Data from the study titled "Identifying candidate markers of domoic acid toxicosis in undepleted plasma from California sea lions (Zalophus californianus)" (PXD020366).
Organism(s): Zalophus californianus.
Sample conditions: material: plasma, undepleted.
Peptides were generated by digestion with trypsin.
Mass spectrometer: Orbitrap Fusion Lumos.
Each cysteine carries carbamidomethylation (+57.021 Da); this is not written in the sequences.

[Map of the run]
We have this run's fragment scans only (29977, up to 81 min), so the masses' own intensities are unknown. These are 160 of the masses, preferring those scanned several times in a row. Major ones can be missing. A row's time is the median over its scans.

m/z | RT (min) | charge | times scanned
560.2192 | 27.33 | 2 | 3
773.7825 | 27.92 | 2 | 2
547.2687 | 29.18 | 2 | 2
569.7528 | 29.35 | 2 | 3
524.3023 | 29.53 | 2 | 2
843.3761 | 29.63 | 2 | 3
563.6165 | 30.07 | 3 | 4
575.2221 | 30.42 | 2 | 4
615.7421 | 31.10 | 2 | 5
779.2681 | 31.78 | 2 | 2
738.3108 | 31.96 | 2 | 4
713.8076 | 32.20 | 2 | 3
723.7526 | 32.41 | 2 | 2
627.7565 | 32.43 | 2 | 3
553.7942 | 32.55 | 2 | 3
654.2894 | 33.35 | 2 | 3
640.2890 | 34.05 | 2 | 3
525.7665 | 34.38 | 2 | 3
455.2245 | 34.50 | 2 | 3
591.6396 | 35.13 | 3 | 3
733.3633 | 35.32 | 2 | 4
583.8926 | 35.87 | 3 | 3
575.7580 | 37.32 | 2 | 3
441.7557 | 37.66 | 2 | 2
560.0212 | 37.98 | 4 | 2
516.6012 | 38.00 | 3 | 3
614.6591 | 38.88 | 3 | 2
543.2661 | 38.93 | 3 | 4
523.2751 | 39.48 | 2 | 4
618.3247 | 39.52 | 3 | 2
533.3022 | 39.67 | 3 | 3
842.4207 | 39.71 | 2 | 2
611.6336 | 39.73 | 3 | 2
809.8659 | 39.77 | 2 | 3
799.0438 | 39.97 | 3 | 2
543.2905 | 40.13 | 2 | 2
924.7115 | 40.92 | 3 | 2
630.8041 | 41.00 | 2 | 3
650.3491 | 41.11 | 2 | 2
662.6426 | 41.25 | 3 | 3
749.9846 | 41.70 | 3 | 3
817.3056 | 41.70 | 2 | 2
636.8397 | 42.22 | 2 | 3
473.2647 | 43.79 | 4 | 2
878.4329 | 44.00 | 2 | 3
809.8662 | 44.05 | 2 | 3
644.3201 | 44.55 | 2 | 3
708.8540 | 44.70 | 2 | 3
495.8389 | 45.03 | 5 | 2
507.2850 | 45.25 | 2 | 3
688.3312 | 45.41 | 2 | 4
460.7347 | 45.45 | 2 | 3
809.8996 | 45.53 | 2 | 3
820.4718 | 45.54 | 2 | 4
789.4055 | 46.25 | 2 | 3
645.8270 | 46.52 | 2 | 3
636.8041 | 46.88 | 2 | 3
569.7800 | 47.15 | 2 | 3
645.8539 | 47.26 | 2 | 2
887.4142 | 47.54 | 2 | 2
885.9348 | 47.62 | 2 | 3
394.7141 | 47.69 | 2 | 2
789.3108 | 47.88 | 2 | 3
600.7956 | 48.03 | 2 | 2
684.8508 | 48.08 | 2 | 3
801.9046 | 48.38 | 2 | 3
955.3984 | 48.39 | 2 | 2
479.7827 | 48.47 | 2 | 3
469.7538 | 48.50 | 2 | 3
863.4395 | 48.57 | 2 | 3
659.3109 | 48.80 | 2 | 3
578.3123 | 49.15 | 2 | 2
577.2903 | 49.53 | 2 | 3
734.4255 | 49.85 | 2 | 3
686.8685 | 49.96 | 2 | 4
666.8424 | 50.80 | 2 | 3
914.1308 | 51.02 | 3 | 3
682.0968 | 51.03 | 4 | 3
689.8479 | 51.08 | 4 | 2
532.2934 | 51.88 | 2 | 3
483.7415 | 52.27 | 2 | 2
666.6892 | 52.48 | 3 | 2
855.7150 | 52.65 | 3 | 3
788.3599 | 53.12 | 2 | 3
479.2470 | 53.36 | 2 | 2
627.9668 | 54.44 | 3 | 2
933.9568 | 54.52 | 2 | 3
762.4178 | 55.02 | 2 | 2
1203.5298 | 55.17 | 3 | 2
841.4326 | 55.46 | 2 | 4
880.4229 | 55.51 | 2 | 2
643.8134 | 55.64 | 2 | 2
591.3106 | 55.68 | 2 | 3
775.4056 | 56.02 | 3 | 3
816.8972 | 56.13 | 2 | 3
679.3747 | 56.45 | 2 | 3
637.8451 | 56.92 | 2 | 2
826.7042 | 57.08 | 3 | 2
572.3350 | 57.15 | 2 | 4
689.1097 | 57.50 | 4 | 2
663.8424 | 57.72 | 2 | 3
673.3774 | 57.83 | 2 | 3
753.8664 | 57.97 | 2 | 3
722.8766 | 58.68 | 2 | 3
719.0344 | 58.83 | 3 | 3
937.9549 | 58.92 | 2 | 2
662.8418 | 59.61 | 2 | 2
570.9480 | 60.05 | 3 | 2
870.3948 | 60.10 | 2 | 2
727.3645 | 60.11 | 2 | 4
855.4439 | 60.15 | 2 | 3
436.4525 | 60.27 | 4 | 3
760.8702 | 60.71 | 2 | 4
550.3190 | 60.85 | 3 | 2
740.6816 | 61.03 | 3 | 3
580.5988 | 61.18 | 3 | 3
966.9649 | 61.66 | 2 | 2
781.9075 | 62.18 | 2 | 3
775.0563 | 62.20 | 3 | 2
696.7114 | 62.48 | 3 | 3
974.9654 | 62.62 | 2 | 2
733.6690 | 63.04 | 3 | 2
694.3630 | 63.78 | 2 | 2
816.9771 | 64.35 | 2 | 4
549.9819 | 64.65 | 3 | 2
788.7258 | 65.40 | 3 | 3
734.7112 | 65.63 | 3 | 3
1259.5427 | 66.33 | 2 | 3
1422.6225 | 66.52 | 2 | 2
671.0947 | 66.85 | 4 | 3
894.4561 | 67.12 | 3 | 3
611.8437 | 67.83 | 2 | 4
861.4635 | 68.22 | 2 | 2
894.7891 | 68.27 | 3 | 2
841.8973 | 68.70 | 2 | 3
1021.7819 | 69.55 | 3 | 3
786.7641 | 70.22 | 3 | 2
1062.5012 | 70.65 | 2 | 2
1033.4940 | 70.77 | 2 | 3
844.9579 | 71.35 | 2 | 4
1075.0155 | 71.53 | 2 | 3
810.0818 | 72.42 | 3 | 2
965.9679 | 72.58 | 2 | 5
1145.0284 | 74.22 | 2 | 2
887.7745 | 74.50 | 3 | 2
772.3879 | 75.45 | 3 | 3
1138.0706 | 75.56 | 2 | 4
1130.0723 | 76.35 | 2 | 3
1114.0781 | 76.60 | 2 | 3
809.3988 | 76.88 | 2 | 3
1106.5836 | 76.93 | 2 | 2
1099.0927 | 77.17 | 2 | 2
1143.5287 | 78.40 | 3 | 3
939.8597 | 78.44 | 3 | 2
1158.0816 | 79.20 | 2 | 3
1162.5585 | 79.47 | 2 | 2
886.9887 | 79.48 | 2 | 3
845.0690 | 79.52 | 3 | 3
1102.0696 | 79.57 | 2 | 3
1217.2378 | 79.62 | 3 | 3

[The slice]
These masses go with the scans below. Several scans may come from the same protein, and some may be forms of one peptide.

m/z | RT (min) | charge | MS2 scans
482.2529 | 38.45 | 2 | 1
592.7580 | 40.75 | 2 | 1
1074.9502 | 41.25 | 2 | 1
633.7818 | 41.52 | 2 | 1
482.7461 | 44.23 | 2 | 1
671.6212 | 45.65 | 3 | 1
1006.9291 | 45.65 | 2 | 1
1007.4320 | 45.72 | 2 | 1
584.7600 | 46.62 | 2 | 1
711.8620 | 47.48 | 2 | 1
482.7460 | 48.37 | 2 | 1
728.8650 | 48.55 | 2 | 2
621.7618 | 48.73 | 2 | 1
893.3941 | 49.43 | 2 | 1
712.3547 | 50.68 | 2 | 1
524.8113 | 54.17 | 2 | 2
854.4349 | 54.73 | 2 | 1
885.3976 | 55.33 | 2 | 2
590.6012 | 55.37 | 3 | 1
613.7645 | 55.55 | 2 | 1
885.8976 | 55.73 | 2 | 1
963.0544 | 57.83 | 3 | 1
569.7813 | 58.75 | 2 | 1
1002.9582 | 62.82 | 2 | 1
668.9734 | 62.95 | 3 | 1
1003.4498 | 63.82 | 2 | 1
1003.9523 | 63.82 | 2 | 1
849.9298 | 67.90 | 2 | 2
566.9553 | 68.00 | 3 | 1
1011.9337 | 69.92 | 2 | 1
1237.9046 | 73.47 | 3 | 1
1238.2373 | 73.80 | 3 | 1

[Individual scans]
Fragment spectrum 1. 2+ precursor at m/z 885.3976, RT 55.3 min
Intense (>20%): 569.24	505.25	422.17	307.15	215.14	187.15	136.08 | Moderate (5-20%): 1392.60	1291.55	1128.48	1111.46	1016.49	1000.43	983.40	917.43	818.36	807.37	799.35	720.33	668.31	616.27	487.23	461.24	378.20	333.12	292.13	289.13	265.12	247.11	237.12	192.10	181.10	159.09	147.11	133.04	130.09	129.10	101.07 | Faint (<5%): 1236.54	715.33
Fragment annotation: 187.15 a(2), 307.15 y(2), 136.08 immonium Y, 569.24 y(4), 215.14 b(2), 422.17 y(3), 668.31 y(5), 1000.43 y(8), 237.12 int. YT-CO, 265.12 int. YT, 1111.46 y(9)-NH3, 1291.55 y(10), 247.11 int. YT-H2O, 799.35 y(6), 292.13 int. YQ, 133.04 immonium C(cam), 101.07 immonium Q, 1128.48 y(9), 129.10 y(1)-H2O, 1392.60 y(11), 289.13 y(2)-H2O, 147.11 y(1), 378.20 b(3), 983.40 y(8)-NH3, 130.09 y(1)-NH3, 461.24 b(4)-H2O, 333.12 int. NSM
Suggested sequence: TIYTYQNSMVFDCK
Estimated confidence: 99%
Competing matches: none
From: C4b-binding protein alpha chain isoform X1 (C4BPA, A0A6J2ESF8)
Likely co-fragmented peptide: TTGGKDEEVVQCLADGWSSQPTCK [z=3] - 505.25 y(4), 720.33 y(6), 807.37 y(7), 818.36 b(8), 917.43 b(9), 1016.49 b(10), 1236.54 y(11)

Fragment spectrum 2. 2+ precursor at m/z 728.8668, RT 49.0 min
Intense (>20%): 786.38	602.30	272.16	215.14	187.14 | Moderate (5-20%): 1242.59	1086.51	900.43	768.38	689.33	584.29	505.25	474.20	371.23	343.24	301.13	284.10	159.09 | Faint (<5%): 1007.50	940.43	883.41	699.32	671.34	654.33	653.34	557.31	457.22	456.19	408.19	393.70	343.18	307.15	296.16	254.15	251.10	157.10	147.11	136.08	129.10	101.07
Fragment annotation: 602.30 y(5), 187.14 a(2), 786.38 y(7), 272.16 b(3), 215.14 b(2), 1086.51 y(9), 900.43 y(8), 159.09 immonium W, 1242.59 y(11), 343.24 a(4), 689.33 y(6), 505.25 y(4), 584.29 y(5)-H2O, 301.13 int. WN, 371.23 b(4), 768.38 y(7)-H2O, 129.10 y(1)-H2O, 307.15 y(2), 883.41 y(8)-NH3, 557.31 b(5), 296.16 int. PPT, 654.33 b(6)-NH3, 343.18 int. GVW, 408.19 y(3), 393.70 y(7) 2+, 456.19 int. PPTC, 457.22 int. GVWN, 147.11 y(1), 157.10 int. GV, 254.15 b(3)-H2O
Suggested sequence: TIGVWNPSPPTCK
Estimated confidence: 99%
Competing matches: none
From: C4b-binding protein alpha chain isoform X1 (C4BPA, A0A6J2ESF8)

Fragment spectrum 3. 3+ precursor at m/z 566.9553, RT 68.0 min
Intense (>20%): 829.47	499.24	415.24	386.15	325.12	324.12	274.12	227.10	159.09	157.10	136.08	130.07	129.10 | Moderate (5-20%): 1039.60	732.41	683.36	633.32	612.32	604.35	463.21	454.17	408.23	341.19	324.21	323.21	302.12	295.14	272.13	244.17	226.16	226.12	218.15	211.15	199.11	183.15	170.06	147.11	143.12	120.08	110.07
Fragment annotation: 829.47 y(7), 129.10 a(2), 159.09 immonium W, 415.24 y(7) 2+, 499.24 int. LPQC, 386.15 int. PQC, 157.10 b(2), 604.35 y(5), 612.32 int. PQCII, 147.11 y(1), 1039.60 y(9), 683.36 int. PQCIIA, 732.41 y(6), 218.15 y(2), 272.13 b(3)
Suggested sequence: GVDWSDPLPQCIIAK
Estimated confidence: 99%
Competing matches: none
From: C4b-binding protein alpha chain isoform X1 (C4BPA, A0A6J2ESF8)

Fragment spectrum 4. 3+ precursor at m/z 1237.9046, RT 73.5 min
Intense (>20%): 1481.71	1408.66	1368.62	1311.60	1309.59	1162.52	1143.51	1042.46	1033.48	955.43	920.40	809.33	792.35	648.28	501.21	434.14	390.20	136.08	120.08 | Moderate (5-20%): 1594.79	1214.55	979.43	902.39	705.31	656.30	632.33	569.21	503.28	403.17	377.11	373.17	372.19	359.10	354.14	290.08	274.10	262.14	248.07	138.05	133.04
Fragment annotation: 1368.62 y(12), 1311.60 y(11), 1162.52 b(10), 1309.59 b(11), 1408.66 b(12), 1042.46 y(8), 1033.48 b(9), 136.08 immonium Y, 1143.51 y(9), 920.40 b(8), 955.43 y(7), 1481.71 y(13), 390.20 y(3), 434.14 int. CSEG, 501.21 b(4), 648.28 b(5), 120.08 immonium F, 503.28 y(4), 354.14 b(3), 373.17 y(3)-NH3, 133.04 immonium C(cam), 632.33 y(5), 902.39 b(8)-H2O, 274.10 int. SEG, 372.19 y(3)-H2O, 1594.79 y(14), 248.07 int. CS, 262.14 y(2), 359.10 int. CSE-H2O, 290.08 int. CE, 377.11 int. CSE, 403.17 int. CEI, 1214.55 y(10), 656.30 y(11) 2+
Suggested sequence: TDHFFGSQLEFVCSEGYILIGPATSYCEIQDK
Estimated confidence: 99%
Competing matches: none
From: C4b-binding protein alpha chain isoform X1 (C4BPA, A0A6J2ESF8)

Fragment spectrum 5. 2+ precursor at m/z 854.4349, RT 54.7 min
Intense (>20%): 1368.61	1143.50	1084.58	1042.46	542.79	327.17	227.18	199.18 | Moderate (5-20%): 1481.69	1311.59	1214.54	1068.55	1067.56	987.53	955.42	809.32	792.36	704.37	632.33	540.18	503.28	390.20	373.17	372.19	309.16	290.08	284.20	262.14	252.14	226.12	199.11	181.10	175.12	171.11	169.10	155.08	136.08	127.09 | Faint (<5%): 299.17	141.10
Against scan 4, the neutral mass is about 2003.84 Da lighter. Recurring here: scan 4's y(5), y(7), y(8), y(9), y(10), y(11), y(12) and y(13).
Fragment annotation: 199.18 a(2), 227.18 b(2), 1143.50 y(9), 1368.61 y(12), 1042.46 y(8), 327.17 int. GPAT, 792.36 y(6), 955.42 y(7), 1311.59 y(11), 1214.54 y(10), 155.08 int. GP, 390.20 y(3), 503.28 y(4), 226.12 int. GPA, 373.17 y(3)-NH3, 169.10 int. PA, 171.11 int. IG, 632.33 y(5), 262.14 y(2), 127.09 int. GP-CO, 372.19 y(3)-H2O, 284.20 int. LIG, 136.08 immonium Y, 290.08 int. CE, 1481.69 y(13), 540.18 int. SYCE, 141.10 int. PA-CO
Suggested sequence: ILIGPATSYCEIQDK
Estimated confidence: 99%
Competing matches: none
From: C4b-binding protein alpha chain isoform X1 (C4BPA, A0A6J2ESF8)

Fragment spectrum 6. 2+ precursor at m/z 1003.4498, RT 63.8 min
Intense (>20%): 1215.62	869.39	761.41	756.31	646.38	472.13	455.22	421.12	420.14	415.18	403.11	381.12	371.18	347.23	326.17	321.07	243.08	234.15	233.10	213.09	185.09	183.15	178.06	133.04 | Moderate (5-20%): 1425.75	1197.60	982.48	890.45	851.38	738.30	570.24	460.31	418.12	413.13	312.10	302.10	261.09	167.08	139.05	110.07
Fragment annotation: 1215.62 y(11), 133.04 immonium C(cam), 403.11 b(3)-H2O, 761.41 y(7), 646.38 y(6), 371.18 int. CPI, 455.22 int. PDLE, 321.07 int. CC, 234.15 y(2), 243.08 b(2)-H2O, 421.12 b(3), 347.23 y(3), 233.10 a(2), 415.18 int. LEN[Deamidated]G, 326.17 int. IPD, 213.09 int. PD, 185.09 int. PD-CO, 570.24 int. PDLEN[Deamidated], 1425.75 y(13), 261.09 b(2), 302.10 int. EN[Deamidated]G, 460.31 y(4), 890.45 y(8), 418.12 int. CCP, 1197.60 y(11)-H2O
Suggested sequence: EMCCPIPDLEN[Deamidated]GEIISK
Estimated confidence: 99%
Competing matches: none
From: C4b-binding protein alpha chain isoform X1 (C4BPA, A0A6J2ESF8)

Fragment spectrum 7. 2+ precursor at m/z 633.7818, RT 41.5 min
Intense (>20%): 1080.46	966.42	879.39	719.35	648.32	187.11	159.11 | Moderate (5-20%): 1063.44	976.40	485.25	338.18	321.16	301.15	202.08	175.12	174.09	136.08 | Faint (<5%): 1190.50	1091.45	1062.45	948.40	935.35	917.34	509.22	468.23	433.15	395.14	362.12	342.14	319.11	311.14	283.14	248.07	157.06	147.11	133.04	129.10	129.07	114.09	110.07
Fragment annotation: 159.11 a(2), 1080.46 y(8), 966.42 y(7), 719.35 y(5), 879.39 y(6), 648.32 y(4), 187.11 b(2), 1063.44 y(8)-NH3, 175.12 y(1), 485.25 y(3), 338.18 y(2), 202.08 int. NS, 321.16 y(2)-NH3, 301.15 b(3), 136.08 immonium Y, 174.09 int. NS-CO, 133.04 immonium C(cam), 468.23 y(3)-NH3, 1062.45 y(8)-H2O, 283.14 b(3)-H2O, 362.12 int. NSC, 395.14 int. CAY, 311.14 int. YF, 319.11 int. SCA, 248.07 int. SC, 433.15 int. NSCA, 948.40 y(7)-H2O
Suggested sequence: SVNSCAYFYR
Estimated confidence: 99%
Competing matches: none
From: C4b-binding protein alpha chain isoform X1 (C4BPA, A0A6J2ESF8)

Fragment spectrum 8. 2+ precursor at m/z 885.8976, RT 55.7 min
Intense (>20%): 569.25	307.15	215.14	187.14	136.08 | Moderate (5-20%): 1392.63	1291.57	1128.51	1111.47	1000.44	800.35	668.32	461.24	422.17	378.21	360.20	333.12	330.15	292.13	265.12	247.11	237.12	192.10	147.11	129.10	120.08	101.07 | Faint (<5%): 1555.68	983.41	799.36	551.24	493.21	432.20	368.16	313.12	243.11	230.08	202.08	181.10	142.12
Fragment annotation: 187.14 a(2), 136.08 immonium Y, 307.15 y(2), 569.25 y(4), 215.14 b(2), 237.12 int. YT-CO, 422.17 y(3), 668.32 y(5), 1000.44 y(8), 265.12 int. YT, 292.13 int. YQ, 247.11 int. YT-H2O, 1111.47 y(9)-NH3, 1291.57 y(10), 101.07 immonium Q, 1128.51 y(9), 1392.63 y(11), 378.21 b(3), 461.24 b(4)-H2O, 147.11 y(1), 129.10 y(1)-H2O, 120.08 immonium F, 360.20 b(3)-H2O, 333.12 int. NSM, 330.15 int. QNS, 1555.68 y(12), 799.36 y(6), 983.41 y(8)-NH3, 551.24 y(4)-H2O, 432.20 int. NSMV, 243.11 int. QN, 202.08 int. NS, 493.21 int. YQNS
Suggested sequence: TIYTYQNSMVFDCK picked at isotope +1
Estimated confidence: 99%
Competing matches: none
From: C4b-binding protein alpha chain isoform X1 (C4BPA, A0A6J2ESF8)

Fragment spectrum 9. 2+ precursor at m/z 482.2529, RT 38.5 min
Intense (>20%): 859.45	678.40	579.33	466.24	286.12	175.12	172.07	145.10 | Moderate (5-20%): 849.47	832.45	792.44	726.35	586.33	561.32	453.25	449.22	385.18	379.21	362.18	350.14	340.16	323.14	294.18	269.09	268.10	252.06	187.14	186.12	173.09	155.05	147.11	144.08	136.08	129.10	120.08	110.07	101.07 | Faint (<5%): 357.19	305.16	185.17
Fragment annotation: 579.33 y(5), 466.24 y(4), 678.40 y(6), 172.07 b(2), 286.12 b(3), 175.12 y(1), 269.09 b(3)-NH3, 792.44 y(7), 379.21 y(3), 385.18 b(4), 849.47 y(8), 144.08 a(2), 120.08 immonium F, 268.10 b(3)-H2O, 561.32 y(5)-H2O, 362.18 y(3)-NH3, 449.22 y(4)-NH3, 155.05 b(2)-NH3, 305.16 y(2)-NH3, 357.19 a(4)
Suggested sequence: NGNVISGFR
Estimated confidence: 99%
Competing matches: none
From: C4b-binding protein alpha chain isoform X1 (C4BPA, A0A6J2ESF8)

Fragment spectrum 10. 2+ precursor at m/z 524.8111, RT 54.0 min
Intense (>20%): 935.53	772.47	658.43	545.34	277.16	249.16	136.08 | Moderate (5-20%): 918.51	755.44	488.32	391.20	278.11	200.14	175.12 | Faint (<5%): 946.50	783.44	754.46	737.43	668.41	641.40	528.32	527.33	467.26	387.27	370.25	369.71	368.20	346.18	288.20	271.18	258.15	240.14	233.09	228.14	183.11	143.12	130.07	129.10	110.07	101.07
Fragment annotation: 772.47 y(7), 545.34 y(5), 249.16 a(2), 136.08 immonium Y, 658.43 y(6), 277.16 b(2), 935.53 y(8), 391.20 b(3), 200.14 int. NI-CO, 175.12 y(1), 755.44 y(7)-NH3, 278.11 int. YN, 488.32 y(4), 918.51 y(8)-NH3, 271.18 y(2)-NH3, 527.33 y(5)-H2O, 288.20 y(2), 240.14 int. GTV-H2O, 228.14 int. NI, 387.27 y(3), 528.32 y(5)-NH3, 754.46 y(7)-H2O, 370.25 y(3)-NH3, 641.40 y(6)-NH3, 258.15 int. GTV
Suggested sequence: LYNIGTVLR
Estimated confidence: 99%
Competing matches: none
From: C4b-binding protein alpha chain isoform X1 (C4BPA, A0A6J2ESF8)

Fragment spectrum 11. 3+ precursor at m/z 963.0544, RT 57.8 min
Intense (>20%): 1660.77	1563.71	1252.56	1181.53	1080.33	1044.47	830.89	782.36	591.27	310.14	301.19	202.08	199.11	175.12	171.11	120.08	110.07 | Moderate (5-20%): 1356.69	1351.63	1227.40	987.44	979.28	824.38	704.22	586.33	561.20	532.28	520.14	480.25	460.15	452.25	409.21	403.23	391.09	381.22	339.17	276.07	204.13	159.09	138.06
Fragment annotation: 1044.47 y(8), 830.89 y(14) 2+, 1181.53 y(9), 1252.56 y(10), 1563.71 y(13), 310.14 int. PPD, 175.12 y(1), 120.08 immonium F, 1660.77 y(14), 171.11 a(2), 1080.33 b(9), 110.07 immonium H, 591.27 y(9) 2+, 782.36 y(13) 2+, 199.11 b(2), 1351.63 y(11), 824.38 y(6), 276.07 int. CD, 987.44 y(7), 480.25 int. PPDVA, 460.15 int. PSCD, 409.21 int. PPDV, 532.28 y(4), 561.20 b(5), 704.22 int. PSCDED, 403.23 y(3), 520.14 int. CDED, 391.09 int. DCD, 1227.40 b(10)
Suggested sequence: TPSCDEDCDFPPDVAHGYYEEVER
Estimated confidence: 99%
Competing matches: none
From: C4b-binding protein alpha chain isoform X1 (C4BPA, A0A6J2ESF8)

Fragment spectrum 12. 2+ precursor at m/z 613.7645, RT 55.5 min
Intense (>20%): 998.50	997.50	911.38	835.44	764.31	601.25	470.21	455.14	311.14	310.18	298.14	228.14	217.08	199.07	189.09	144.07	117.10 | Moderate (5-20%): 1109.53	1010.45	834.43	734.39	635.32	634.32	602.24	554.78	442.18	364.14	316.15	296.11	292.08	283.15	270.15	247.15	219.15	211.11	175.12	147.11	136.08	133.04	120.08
Fragment annotation: 911.38 y(6), 764.31 y(5), 470.21 y(3), 601.25 y(4), 298.14 b(3)-H2O, 199.07 b(2)-H2O, 189.09 a(2), 217.08 b(2), 310.18 y(2), 311.14 int. FY, 455.14 int. YMC, 120.08 immonium F, 1010.45 y(7), 283.15 int. FY-CO, 136.08 immonium Y, 219.15 int. VF-CO, 292.08 int. MC, 316.15 b(3), 442.18 int. FYM, 133.04 immonium C(cam), 147.11 y(1), 247.15 int. VF
Suggested sequence: DTVFYMCYK
Estimated confidence: 99%
Competing matches: none
From: C4b-binding protein alpha chain isoform X1 (C4BPA, A0A6J2ESF8)

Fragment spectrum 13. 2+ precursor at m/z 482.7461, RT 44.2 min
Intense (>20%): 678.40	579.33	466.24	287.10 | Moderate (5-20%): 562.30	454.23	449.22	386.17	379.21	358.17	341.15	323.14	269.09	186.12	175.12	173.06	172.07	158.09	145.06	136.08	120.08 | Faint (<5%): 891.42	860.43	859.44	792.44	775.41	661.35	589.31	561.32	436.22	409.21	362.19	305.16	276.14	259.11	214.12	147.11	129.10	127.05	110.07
Compared with scan 9, this peptide measures about 0.99 Da heavier. The peaks in common include that scan's y(1), y(3), y(4), y(5), y(6) and y(7). Moved by the same mass: scan 9's b(2) to 173.06, b(3) to 287.10, b(4) to 386.17.
Fragment annotation: 579.33 y(5), 466.24 y(4), 287.10 b(3), 678.40 y(6), 175.12 y(1), 173.06 b(2), 379.21 y(3), 269.09 b(3)-H2O, 120.08 immonium F, 358.17 a(4), 449.22 y(4)-NH3, 386.17 b(4), 186.12 int. NV-CO, 145.06 a(2), 172.07 int. GN, 562.30 y(5)-NH3, 158.09 y(1)-NH3, 561.32 y(5)-H2O, 305.16 y(2)-NH3, 259.11 a(3), 362.19 y(3)-NH3, 792.44 y(7), 214.12 int. NV, 775.41 y(7)-NH3
Suggested sequence: N[Deamidated]GNVISGFR
Estimated confidence: 99%
Competing matches: none
From: C4b-binding protein alpha chain isoform X1 (C4BPA, A0A6J2ESF8)

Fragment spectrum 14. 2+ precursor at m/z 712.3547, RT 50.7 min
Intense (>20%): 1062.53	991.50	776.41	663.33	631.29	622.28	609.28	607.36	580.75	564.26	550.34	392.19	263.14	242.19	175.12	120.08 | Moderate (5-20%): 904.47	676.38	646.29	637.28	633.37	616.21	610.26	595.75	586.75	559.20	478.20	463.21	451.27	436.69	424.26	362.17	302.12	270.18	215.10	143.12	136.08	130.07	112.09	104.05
Fragment annotation: 663.33 y(5), 120.08 immonium F, 991.50 y(8), 776.41 y(6), 175.12 y(1), 564.26 y(4), 1062.53 y(9), 215.10 b(2), 904.47 y(7), 362.17 b(3), 112.09 immonium R-NH3, 463.21 y(3)
Suggested sequence: VN[Deamidated]FASQIVTCQR
Estimated confidence: 98%
Competing matches: none
From: C4b-binding protein alpha chain isoform X1 (C4BPA, A0A6J2ESF8)

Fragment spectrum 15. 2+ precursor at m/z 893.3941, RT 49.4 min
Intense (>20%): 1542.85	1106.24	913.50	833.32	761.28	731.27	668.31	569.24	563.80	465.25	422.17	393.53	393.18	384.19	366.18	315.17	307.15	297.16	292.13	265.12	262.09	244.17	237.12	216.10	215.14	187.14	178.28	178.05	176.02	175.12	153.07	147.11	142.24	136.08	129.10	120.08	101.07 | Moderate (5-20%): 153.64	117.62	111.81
Relative to scan 1, this peptide measures about 15.99 Da heavier. The peaks in common include scan 1's b(2), y(1), y(2), y(3), y(4) and y(5).
Fragment annotation: 187.14 a(2), 136.08 immonium Y, 307.15 y(2), 215.14 b(2), 569.24 y(4), 668.31 y(5), 422.17 y(3), 129.10 y(1)-H2O, 147.11 y(1), 120.08 immonium F, 101.07 immonium Q
Suggested sequence: TIYTYQNSM[Oxidation]VFDCK
Estimated confidence: 90%
Competing matches: none
From: C4b-binding protein alpha chain isoform X1 (C4BPA, A0A6J2ESF8)

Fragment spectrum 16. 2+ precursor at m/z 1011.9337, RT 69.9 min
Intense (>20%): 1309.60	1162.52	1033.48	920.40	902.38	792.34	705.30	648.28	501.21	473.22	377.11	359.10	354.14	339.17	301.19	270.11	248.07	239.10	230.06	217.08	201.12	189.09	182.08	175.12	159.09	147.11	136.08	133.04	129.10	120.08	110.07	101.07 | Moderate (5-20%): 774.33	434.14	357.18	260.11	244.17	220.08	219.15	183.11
Against scan 4, this peptide measures about 1688.84 Da lighter. Recurring here: scan 4's b(3), b(4), b(5), b(8), b(9), b(10) and b(11).
Fragment annotation: 120.08 immonium F, 1162.52 b(10), 354.14 b(3), 136.08 immonium Y, 501.21 b(4), 920.40 b(8), 182.08 y(1), 110.07 immonium H, 133.04 immonium C(cam), 1033.48 b(9), 239.10 y(2), 359.10 int. CSE-H2O, 902.38 b(8)-H2O, 377.11 int. CSE, 648.28 b(5), 1309.60 b(11), 217.08 b(2), 248.07 int. CS, 792.34 b(7), 473.22 a(4), 705.30 b(6), 189.09 a(2), 230.06 int. CS-H2O, 101.07 immonium Q, 220.08 int. CS-CO, 774.33 b(7)-H2O, 260.11 int. VC, 434.14 int. CSEG
Suggested sequence: TDHFFGSQLEFVCSEGY
Estimated confidence: 99%
Competing matches: none
From: C4b-binding protein alpha chain isoform X1 (C4BPA, A0A6J2ESF8)

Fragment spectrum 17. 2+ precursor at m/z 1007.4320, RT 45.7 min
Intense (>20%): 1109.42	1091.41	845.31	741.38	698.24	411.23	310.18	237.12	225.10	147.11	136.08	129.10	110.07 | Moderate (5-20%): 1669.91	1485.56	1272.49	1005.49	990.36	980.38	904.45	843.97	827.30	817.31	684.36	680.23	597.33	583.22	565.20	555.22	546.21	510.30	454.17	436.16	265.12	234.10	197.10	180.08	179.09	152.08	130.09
Fragment annotation: 110.07 immonium H, 225.10 b(2), 136.08 immonium Y, 411.23 y(3), 147.11 y(1), 310.18 y(2), 845.31 b(8), 698.24 b(7), 1091.41 b(10)-H2O, 237.12 int. YT-CO, 129.10 y(1)-H2O, 1109.42 b(10), 741.38 y(7), 680.23 b(7)-H2O, 130.09 y(1)-NH3, 454.17 b(5), 197.10 a(2), 1005.49 y(9), 265.12 int. YT, 904.45 y(8), 817.31 a(8), 827.30 b(8)-H2O, 597.33 y(5), 555.22 b(10) 2+, 510.30 y(4), 436.16 b(5)-H2O, 546.21 b(10)-H2O 2+, 583.22 b(6), 990.36 b(9)-H2O, 1485.56 b(14)-H2O, 565.20 b(6)-H2O, 1272.49 b(11), 684.36 y(6)
Suggested sequence: HSGGDEDFYTYGSSVTYK picked at isotope +1
Estimated confidence: 99%
Competing matches: none
From: C4b-binding protein alpha chain isoform X1 (C4BPA, A0A6J2ESF8)

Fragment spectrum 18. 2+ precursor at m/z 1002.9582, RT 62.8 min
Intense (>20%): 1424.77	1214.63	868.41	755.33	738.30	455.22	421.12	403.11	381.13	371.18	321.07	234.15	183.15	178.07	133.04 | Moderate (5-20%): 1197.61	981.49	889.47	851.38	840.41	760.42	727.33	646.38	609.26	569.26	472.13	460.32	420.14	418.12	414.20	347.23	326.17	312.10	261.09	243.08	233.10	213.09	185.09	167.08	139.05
Compared with scan 6, the neutral mass is about 0.98 Da lighter. The peaks in common include scan 6's b(2), b(3), y(2), y(3), y(4) and y(6). Shifted by that mass: that scan's y(7) to 760.42, y(8) to 889.47, y(11) to 1214.63, y(13) to 1424.77.
Fragment annotation: 1214.63 y(11), 133.04 immonium C(cam), 403.11 b(3)-H2O, 321.07 int. CC, 371.18 int. CPI, 455.22 int. PDLE, 1424.77 y(13), 234.15 y(2), 421.12 b(3), 243.08 b(2)-H2O, 760.42 y(7), 233.10 a(2), 326.17 int. IPD, 460.32 y(4), 347.23 y(3), 213.09 int. PD, 261.09 b(2), 646.38 y(6), 185.09 int. PD-CO, 418.12 int. CCP, 1197.61 y(11)-NH3, 889.47 y(8), 569.26 int. PDLEN, 414.20 int. LENG
Suggested sequence: EMCCPIPDLENGEIISK
Estimated confidence: 99%
Competing matches: none
From: C4b-binding protein alpha chain isoform X1 (C4BPA, A0A6J2ESF8)

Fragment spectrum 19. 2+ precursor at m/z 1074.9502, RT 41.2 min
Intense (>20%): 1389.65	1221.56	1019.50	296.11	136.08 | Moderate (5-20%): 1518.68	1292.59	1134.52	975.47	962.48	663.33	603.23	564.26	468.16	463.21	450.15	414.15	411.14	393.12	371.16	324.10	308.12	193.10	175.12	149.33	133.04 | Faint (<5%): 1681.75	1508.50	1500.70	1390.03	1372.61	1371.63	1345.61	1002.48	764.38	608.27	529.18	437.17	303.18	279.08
Fragment annotation: 1389.65 y(13), 1019.50 y(9), 296.11 a(2), 136.08 immonium Y, 1221.56 y(11), 564.26 y(4), 324.10 b(2), 962.48 y(8), 1134.52 y(10), 663.33 y(5), 1518.68 y(14), 133.04 a(1), 411.14 b(3), 1292.59 y(12), 450.15 b(4)-H2O, 308.12 int. YSG, 175.12 y(1), 371.16 int. PASD, 468.16 b(4), 463.21 y(3), 393.12 b(3)-H2O, 1371.63 y(13)-H2O, 764.38 y(6), 303.18 y(2), 437.17 int. SGYE, 1372.61 y(13)-NH3, 1681.75 y(15)
Suggested sequence: CYSGYEPASDGPTTVTCQR
Estimated confidence: 99%
Competing matches: none
From: C4b-binding protein alpha chain isoform X1 (C4BPA, A0A6J2ESF8)

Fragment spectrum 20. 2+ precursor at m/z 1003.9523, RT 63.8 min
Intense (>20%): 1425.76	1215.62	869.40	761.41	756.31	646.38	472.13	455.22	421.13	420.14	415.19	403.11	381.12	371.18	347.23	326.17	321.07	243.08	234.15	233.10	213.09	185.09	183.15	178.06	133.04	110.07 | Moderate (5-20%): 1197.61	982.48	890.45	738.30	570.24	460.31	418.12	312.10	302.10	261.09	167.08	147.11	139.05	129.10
Fragment annotation: 1215.62 y(11), 133.04 immonium C(cam), 403.11 b(3)-H2O, 646.38 y(6), 761.41 y(7), 455.22 int. PDLE, 234.15 y(2), 321.07 int. CC, 371.18 int. CPI, 421.13 b(3), 243.08 b(2)-H2O, 347.23 y(3), 213.09 int. PD, 185.09 int. PD-CO, 233.10 a(2), 326.17 int. IPD, 415.19 int. LEN[Deamidated]G, 1425.76 y(13), 460.31 y(4), 570.24 int. PDLEN[Deamidated], 302.10 int. EN[Deamidated]G, 261.09 b(2), 1197.61 y(11)-H2O, 890.45 y(8), 418.12 int. CCP, 129.10 y(1)-H2O, 147.11 y(1)
Suggested sequence: EMCCPIPDLEN[Deamidated]GEIISK picked at isotope +1
Estimated confidence: 90%
Competing matches: none
From: C4b-binding protein alpha chain isoform X1 (C4BPA, A0A6J2ESF8)

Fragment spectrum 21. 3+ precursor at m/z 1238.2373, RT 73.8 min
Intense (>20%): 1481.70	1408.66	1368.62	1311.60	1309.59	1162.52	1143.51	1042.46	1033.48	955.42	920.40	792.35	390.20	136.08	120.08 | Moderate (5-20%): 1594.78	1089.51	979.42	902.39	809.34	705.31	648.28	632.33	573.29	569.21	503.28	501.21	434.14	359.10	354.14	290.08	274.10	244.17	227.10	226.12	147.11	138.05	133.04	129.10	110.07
Fragment annotation: 1368.62 y(12), 1311.60 y(11), 1162.52 b(10), 1309.59 b(11), 1408.66 b(12), 136.08 immonium Y, 1042.46 y(8), 120.08 immonium F, 955.42 y(7), 920.40 b(8), 1143.51 y(9), 1481.70 y(13), 1033.48 b(9), 390.20 y(3), 648.28 b(5), 503.28 y(4), 501.21 b(4), 902.39 b(8)-H2O, 147.11 y(1), 354.14 b(3), 133.04 immonium C(cam), 434.14 int. CSEG, 129.10 y(1)-H2O, 290.08 int. CE, 705.31 b(6), 1594.78 y(14), 632.33 y(5), 274.10 int. SEG, 226.12 int. GPA, 110.07 immonium H
Suggested sequence: TDHFFGSQLEFVCSEGYILIGPATSYCEIQDK picked at isotope +1
Estimated confidence: 99%
Competing matches: none
From: C4b-binding protein alpha chain isoform X1 (C4BPA, A0A6J2ESF8)

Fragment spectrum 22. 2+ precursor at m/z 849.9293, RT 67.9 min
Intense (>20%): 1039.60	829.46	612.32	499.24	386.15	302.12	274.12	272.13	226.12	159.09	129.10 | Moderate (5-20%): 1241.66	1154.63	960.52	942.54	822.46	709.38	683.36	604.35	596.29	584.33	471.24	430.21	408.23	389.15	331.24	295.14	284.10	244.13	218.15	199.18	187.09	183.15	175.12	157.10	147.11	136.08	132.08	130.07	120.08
The same neutral mass as scan 3, at another charge and at about the same time. Recurring here: scan 3's b(2), b(3), y(1), y(2), y(5), y(7) and y(9).
Fragment annotation: 829.46 y(7), 159.09 immonium W, 1039.60 y(9), 274.12 int. WS, 499.24 int. LPQC, 386.15 int. PQC, 129.10 a(2), 302.12 int. DW, 612.32 int. PQCII, 272.13 b(3), 226.12 int. PQ, 157.10 b(2), 604.35 y(5), 218.15 y(2), 1241.66 y(11), 1154.63 y(10), 709.38 int. PLPQCI, 683.36 int. PQCIIA, 331.24 y(3), 147.11 y(1), 596.29 int. PLPQC, 389.15 int. DWS, 942.54 y(8), 244.13 a(3)
Suggested sequence: GVDWSDPLPQCIIAK
Estimated confidence: 99%
Competing matches: none
From: C4b-binding protein alpha chain isoform X1 (C4BPA, A0A6J2ESF8)

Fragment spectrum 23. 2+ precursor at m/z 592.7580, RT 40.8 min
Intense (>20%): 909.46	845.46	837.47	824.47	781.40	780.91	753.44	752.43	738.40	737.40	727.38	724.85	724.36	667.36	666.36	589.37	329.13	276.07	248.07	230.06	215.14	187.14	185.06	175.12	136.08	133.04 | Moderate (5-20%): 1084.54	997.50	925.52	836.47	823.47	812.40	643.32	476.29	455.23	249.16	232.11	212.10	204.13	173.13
Fragment annotation: 909.46 y(8), 845.46 y(8)-CH4SO, 133.04 a(1), 248.07 a(2), 276.07 b(2), 204.13 y(2), 455.23 y(8) 2+, 812.40 y(7)
Suggested sequence: CDPNFSM[Oxidation]IGK
Estimated confidence: 90%
Competing matches: none
From: C4b-binding protein alpha chain isoform X1 (C4BPA, A0A6J2ESF8)

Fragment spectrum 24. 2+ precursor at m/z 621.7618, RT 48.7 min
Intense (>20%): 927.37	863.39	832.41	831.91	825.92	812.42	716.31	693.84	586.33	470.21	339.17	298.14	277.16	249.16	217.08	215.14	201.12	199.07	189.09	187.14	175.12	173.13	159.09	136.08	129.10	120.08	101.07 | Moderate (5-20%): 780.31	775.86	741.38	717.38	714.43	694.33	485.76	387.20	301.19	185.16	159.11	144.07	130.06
Compared with scan 12, the neutral mass is about 15.99 Da heavier. Shared peaks include that scan's b(2) and y(3). Shifted by that mass: scan 12's y(5) to 780.31, y(6) to 927.37.
Fragment annotation: 136.08 immonium Y, 927.37 y(6), 129.10 y(1)-H2O, 189.09 a(2), 298.14 b(3)-H2O, 120.08 immonium F, 470.21 y(3), 217.08 b(2), 199.07 b(2)-H2O, 780.31 y(5)
Suggested sequence: DTVFYM[Oxidation]CYK
Estimated confidence: 99%
Competing matches: none
From: C4b-binding protein alpha chain isoform X1 (C4BPA, A0A6J2ESF8)

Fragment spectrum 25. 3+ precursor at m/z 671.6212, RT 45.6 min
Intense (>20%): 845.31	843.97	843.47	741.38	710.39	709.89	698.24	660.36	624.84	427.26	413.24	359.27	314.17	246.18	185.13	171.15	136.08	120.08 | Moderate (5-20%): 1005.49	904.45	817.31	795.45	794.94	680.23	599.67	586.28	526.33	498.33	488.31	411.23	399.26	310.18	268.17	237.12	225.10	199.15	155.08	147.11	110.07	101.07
Fragment annotation: 136.08 immonium Y, 698.24 b(7), 120.08 immonium F, 741.38 y(7), 845.31 b(8), 411.23 y(3), 147.11 y(1), 904.45 y(8), 110.07 immonium H, 817.31 a(8), 225.10 b(2), 1005.49 y(9), 680.23 b(7)-H2O, 310.18 y(2)
Suggested sequence: HSGGDEDFYTYGSSVTYK
Estimated confidence: 99%
Competing matches: none
From: C4b-binding protein alpha chain isoform X1 (C4BPA, A0A6J2ESF8)

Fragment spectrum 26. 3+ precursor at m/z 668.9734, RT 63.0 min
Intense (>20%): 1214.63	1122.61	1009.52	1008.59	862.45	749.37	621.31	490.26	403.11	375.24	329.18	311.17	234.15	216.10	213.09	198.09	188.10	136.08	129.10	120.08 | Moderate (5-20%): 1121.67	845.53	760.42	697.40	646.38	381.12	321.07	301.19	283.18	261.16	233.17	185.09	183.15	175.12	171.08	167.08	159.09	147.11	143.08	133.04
The same neutral mass as scan 18, at another charge and at about the same time. Shared peaks include that scan's y(2), y(6), y(7) and y(11).
Fragment annotation: 129.10 y(1)-H2O, 1214.63 y(11), 234.15 y(2), 403.11 b(3)-H2O, 133.04 immonium C(cam), 760.42 y(7), 147.11 y(1), 646.38 y(6)
Suggested sequence: EMCCPIPDLENGEIISK
Estimated confidence: 90%
Competing matches: none
From: C4b-binding protein alpha chain isoform X1 (C4BPA, A0A6J2ESF8)

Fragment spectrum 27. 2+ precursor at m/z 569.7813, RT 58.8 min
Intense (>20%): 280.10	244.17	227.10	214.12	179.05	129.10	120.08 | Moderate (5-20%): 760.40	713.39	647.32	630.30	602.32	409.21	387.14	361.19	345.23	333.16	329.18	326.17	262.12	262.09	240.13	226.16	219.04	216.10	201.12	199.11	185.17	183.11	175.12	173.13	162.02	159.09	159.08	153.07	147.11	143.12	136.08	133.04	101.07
Fragment annotation: 280.10 y(2), 179.05 y(1), 120.08 immonium F, 214.12 b(2), 133.04 immonium C(cam), 216.10 int. SQ, 361.19 b(3), 201.12 int. VT, 101.07 immonium Q, 262.09 y(2)-H2O, 329.18 int. SQI, 760.40 b(7), 647.32 b(6), 262.12 int. NF, 333.16 int. NFA, 159.08 int. AS, 630.30 b(6)-NH3, 173.13 int. VT-CO, 183.11 int. VT-H2O
Suggested sequence: VNFASQIVTC
Estimated confidence: 99%
Competing matches: none
From: C4b-binding protein alpha chain isoform X1 (C4BPA, A0A6J2ESF8)

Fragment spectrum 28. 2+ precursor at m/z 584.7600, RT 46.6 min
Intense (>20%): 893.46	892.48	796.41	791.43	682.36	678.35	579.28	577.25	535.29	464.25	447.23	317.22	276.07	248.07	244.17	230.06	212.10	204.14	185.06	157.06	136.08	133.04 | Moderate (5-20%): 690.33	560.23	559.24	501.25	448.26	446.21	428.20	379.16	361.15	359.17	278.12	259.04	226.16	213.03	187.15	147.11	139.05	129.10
Relative to scan 23, this peptide measures about 16.00 Da lighter. Recurring here: scan 23's b(2) and y(2). Shifted by that mass, divided by the ion's charge: scan 23's y(7) to 796.41, y(8) to 893.46, y(8) 2+ to 447.23.
Fragment annotation: 893.46 y(8), 276.07 b(2), 204.14 y(2), 796.41 y(7), 447.23 y(8) 2+, 682.36 y(6), 535.29 y(5), 133.04 a(1), 577.25 int. PNFSM, 317.22 y(3), 248.07 a(2), 359.17 int. PNF, 129.10 y(1)-H2O, 690.33 int. PNFSMI, 446.21 int. PNFS, 147.11 y(1), 448.26 y(4)
Suggested sequence: CDPNFSMIGK
Estimated confidence: 99%
Competing matches: none
From: C4b-binding protein alpha chain isoform X1 (C4BPA, A0A6J2ESF8)
Likely co-fragmented peptide: GGYTLVDGYPK [z=2] - 244.17 y(2), 278.12 b(3), 379.16 b(4), 464.25 y(4), 579.28 y(5), 678.35 y(6), 791.43 y(7), 892.48 y(8)

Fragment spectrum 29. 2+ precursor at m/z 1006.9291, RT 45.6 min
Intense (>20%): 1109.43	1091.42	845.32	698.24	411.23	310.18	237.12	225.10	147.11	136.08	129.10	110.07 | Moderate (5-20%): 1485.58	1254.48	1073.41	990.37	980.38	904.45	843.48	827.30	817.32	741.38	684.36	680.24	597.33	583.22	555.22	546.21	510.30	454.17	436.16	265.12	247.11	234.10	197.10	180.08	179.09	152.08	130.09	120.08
Same neutral mass as scan 25, at another charge and at about the same time. Recurring here: scan 25's b(2), b(7), b(8), y(1), y(2), y(3), y(7) and y(8).
Fragment annotation: 110.07 immonium H, 225.10 b(2), 136.08 immonium Y, 411.23 y(3), 310.18 y(2), 147.11 y(1), 845.32 b(8), 698.24 b(7), 1091.42 b(10)-H2O, 237.12 int. YT-CO, 1109.43 b(10), 129.10 y(1)-H2O, 741.38 y(7), 130.09 y(1)-NH3, 454.17 b(5), 680.24 b(7)-H2O, 904.45 y(8), 555.22 b(10) 2+, 817.32 a(8), 827.30 b(8)-H2O, 265.12 int. YT, 197.10 a(2), 583.22 b(6), 990.37 b(9)-H2O, 1485.58 b(14)-H2O, 436.16 b(5)-H2O, 597.33 y(5), 546.21 b(10)-H2O 2+, 510.30 y(4), 684.36 y(6), 247.11 int. YT-H2O, 120.08 immonium F, 1254.48 b(11)-H2O
Suggested sequence: HSGGDEDFYTYGSSVTYK
Estimated confidence: 99%
Competing matches: none
From: C4b-binding protein alpha chain isoform X1 (C4BPA, A0A6J2ESF8)

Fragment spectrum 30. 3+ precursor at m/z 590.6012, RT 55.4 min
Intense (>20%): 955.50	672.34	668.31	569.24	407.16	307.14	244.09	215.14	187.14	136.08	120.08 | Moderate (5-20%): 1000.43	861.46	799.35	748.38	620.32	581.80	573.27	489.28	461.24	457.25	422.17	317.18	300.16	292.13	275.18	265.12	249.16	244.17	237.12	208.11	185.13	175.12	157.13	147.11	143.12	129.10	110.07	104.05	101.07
Same neutral mass as scan 1, in a different charge state and at about the same time. The peaks in common include scan 1's b(2), y(1), y(2), y(3), y(4), y(5), y(6) and y(8).
Fragment annotation: 187.14 a(2), 136.08 immonium Y, 307.14 y(2), 569.24 y(4), 668.31 y(5), 215.14 b(2), 120.08 immonium F, 101.07 immonium Q, 799.35 y(6), 422.17 y(3), 292.13 int. YQ, 129.10 y(1)-H2O, 237.12 int. YT-CO, 265.12 int. YT, 104.05 immonium M, 1000.43 y(8), 461.24 b(4)-H2O, 147.11 y(1)
Suggested sequence: TIYTYQNSMVFDCK
Estimated confidence: 99%
Competing matches: none
From: C4b-binding protein alpha chain isoform X1 (C4BPA, A0A6J2ESF8)

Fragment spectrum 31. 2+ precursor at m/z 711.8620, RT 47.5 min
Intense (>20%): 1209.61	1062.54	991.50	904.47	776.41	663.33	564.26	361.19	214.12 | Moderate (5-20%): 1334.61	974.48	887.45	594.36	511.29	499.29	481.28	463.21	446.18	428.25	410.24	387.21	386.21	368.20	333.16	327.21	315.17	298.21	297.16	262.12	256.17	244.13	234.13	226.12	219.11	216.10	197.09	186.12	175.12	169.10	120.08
Against scan 14, the neutral mass is about 0.99 Da lighter. Recurring here: that scan's y(1), y(3), y(4), y(5), y(6), y(7), y(8) and y(9). Shifted by that mass: scan 14's b(2) to 214.12, b(3) to 361.19.
Fragment annotation: 991.50 y(8), 214.12 b(2), 663.33 y(5), 1062.54 y(9), 776.41 y(6), 564.26 y(4), 904.47 y(7), 1209.61 y(10), 361.19 b(3), 463.21 y(3), 120.08 immonium F, 175.12 y(1), 197.09 b(2)-NH3, 262.12 int. NF, 234.13 int. NF-CO, 887.45 y(7)-NH3, 333.16 int. NFA, 428.25 int. SQIV, 216.10 int. SQ, 974.48 y(8)-NH3, 186.12 a(2), 219.11 int. FA, 446.18 y(3)-NH3
Suggested sequence: VNFASQIVTCQR
Estimated confidence: 99%
Competing matches: none
From: C4b-binding protein alpha chain isoform X1 (C4BPA, A0A6J2ESF8)

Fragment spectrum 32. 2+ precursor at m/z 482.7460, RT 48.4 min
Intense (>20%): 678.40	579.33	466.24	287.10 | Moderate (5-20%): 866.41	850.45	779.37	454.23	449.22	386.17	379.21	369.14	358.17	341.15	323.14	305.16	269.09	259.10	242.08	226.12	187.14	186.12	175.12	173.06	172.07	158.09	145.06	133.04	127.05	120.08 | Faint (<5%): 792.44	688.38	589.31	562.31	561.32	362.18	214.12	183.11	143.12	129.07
Same precursor as scan 13, but 4 min later. The peaks in common include that scan's b(3), b(4), y(1), y(3), y(4), y(5), y(6) and y(7).
Fragment annotation: 579.33 y(5), 466.24 y(4), 287.10 b(3), 678.40 y(6), 175.12 y(1), 358.17 a(4), 386.17 b(4), 173.06 b(2), 379.21 y(3), 269.09 b(3)-H2O, 186.12 int. NV-CO, 120.08 immonium F, 449.22 y(4)-NH3, 259.10 a(3), 172.07 int. GN, 145.06 a(2), 158.09 y(1)-NH3, 369.14 b(4)-NH3, 305.16 y(2)-NH3, 362.18 y(3)-NH3, 561.32 y(5)-H2O, 792.44 y(7), 214.12 int. NV
Suggested sequence: N[Deamidated]GNVISGFR
Estimated confidence: 90%
Competing matches: none
From: C4b-binding protein alpha chain isoform X1 (C4BPA, A0A6J2ESF8)

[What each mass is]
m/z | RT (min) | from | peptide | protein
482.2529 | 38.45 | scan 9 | NGNVISGFR | C4BPA
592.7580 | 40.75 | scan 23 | CDPNFSM[Oxidation]IGK | C4BPA
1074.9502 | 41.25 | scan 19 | CYSGYEPASDGPTTVTCQR | C4BPA
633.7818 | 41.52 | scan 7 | SVNSCAYFYR | C4BPA
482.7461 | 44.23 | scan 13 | N[Deamidated]GNVISGFR | C4BPA
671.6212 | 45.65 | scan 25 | HSGGDEDFYTYGSSVTYK | C4BPA
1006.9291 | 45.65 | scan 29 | HSGGDEDFYTYGSSVTYK | C4BPA
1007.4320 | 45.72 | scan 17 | HSGGDEDFYTYGSSVTYK picked at isotope +1 | C4BPA
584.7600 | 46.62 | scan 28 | CDPNFSMIGK | C4BPA
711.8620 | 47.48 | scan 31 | VNFASQIVTCQR | C4BPA
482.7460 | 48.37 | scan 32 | N[Deamidated]GNVISGFR | C4BPA
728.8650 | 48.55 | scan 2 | TIGVWNPSPPTCK | C4BPA
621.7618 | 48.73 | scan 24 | DTVFYM[Oxidation]CYK | C4BPA
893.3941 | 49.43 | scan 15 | TIYTYQNSM[Oxidation]VFDCK | C4BPA
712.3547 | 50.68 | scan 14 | VN[Deamidated]FASQIVTCQR | C4BPA
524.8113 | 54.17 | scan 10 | LYNIGTVLR | C4BPA
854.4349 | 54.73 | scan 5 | ILIGPATSYCEIQDK | C4BPA
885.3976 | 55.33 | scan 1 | TIYTYQNSMVFDCK | C4BPA
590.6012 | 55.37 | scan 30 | TIYTYQNSMVFDCK | C4BPA
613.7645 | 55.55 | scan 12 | DTVFYMCYK | C4BPA
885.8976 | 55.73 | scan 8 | TIYTYQNSMVFDCK picked at isotope +1 | C4BPA
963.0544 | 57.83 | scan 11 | TPSCDEDCDFPPDVAHGYYEEVER | C4BPA
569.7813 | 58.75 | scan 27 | VNFASQIVTC | C4BPA
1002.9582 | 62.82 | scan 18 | EMCCPIPDLENGEIISK | C4BPA
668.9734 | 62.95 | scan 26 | EMCCPIPDLENGEIISK | C4BPA
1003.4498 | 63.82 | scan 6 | EMCCPIPDLEN[Deamidated]GEIISK | C4BPA
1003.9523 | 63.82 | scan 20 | EMCCPIPDLEN[Deamidated]GEIISK picked at isotope +1 | C4BPA
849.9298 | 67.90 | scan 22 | GVDWSDPLPQCIIAK | C4BPA
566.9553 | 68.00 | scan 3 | GVDWSDPLPQCIIAK | C4BPA
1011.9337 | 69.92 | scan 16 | TDHFFGSQLEFVCSEGY | C4BPA
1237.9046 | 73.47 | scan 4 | TDHFFGSQLEFVCSEGYILIGPATSYCEIQDK | C4BPA
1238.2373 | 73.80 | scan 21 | TDHFFGSQLEFVCSEGYILIGPATSYCEIQDK picked at isotope +1 | C4BPA

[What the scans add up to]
- Scans 1, 2, 3, 4, 5, 6, 7, 8, 9, 10, 11, 12, 13, 14, 15, 16, 17, 18, 19, 20, 21, 22, 23, 24, 25, 26, 27, 28, 29, 30, 31 and 32: 17 peptides of C4b-binding protein alpha chain isoform X1 (C4BPA, A0A6J2ESF8). These scans cover residues 116-127, 156-202, 214-241, 252-264, 275-297, 352-360, 363-381, 393-409, 413-431 and 449-472 of its 625 residues.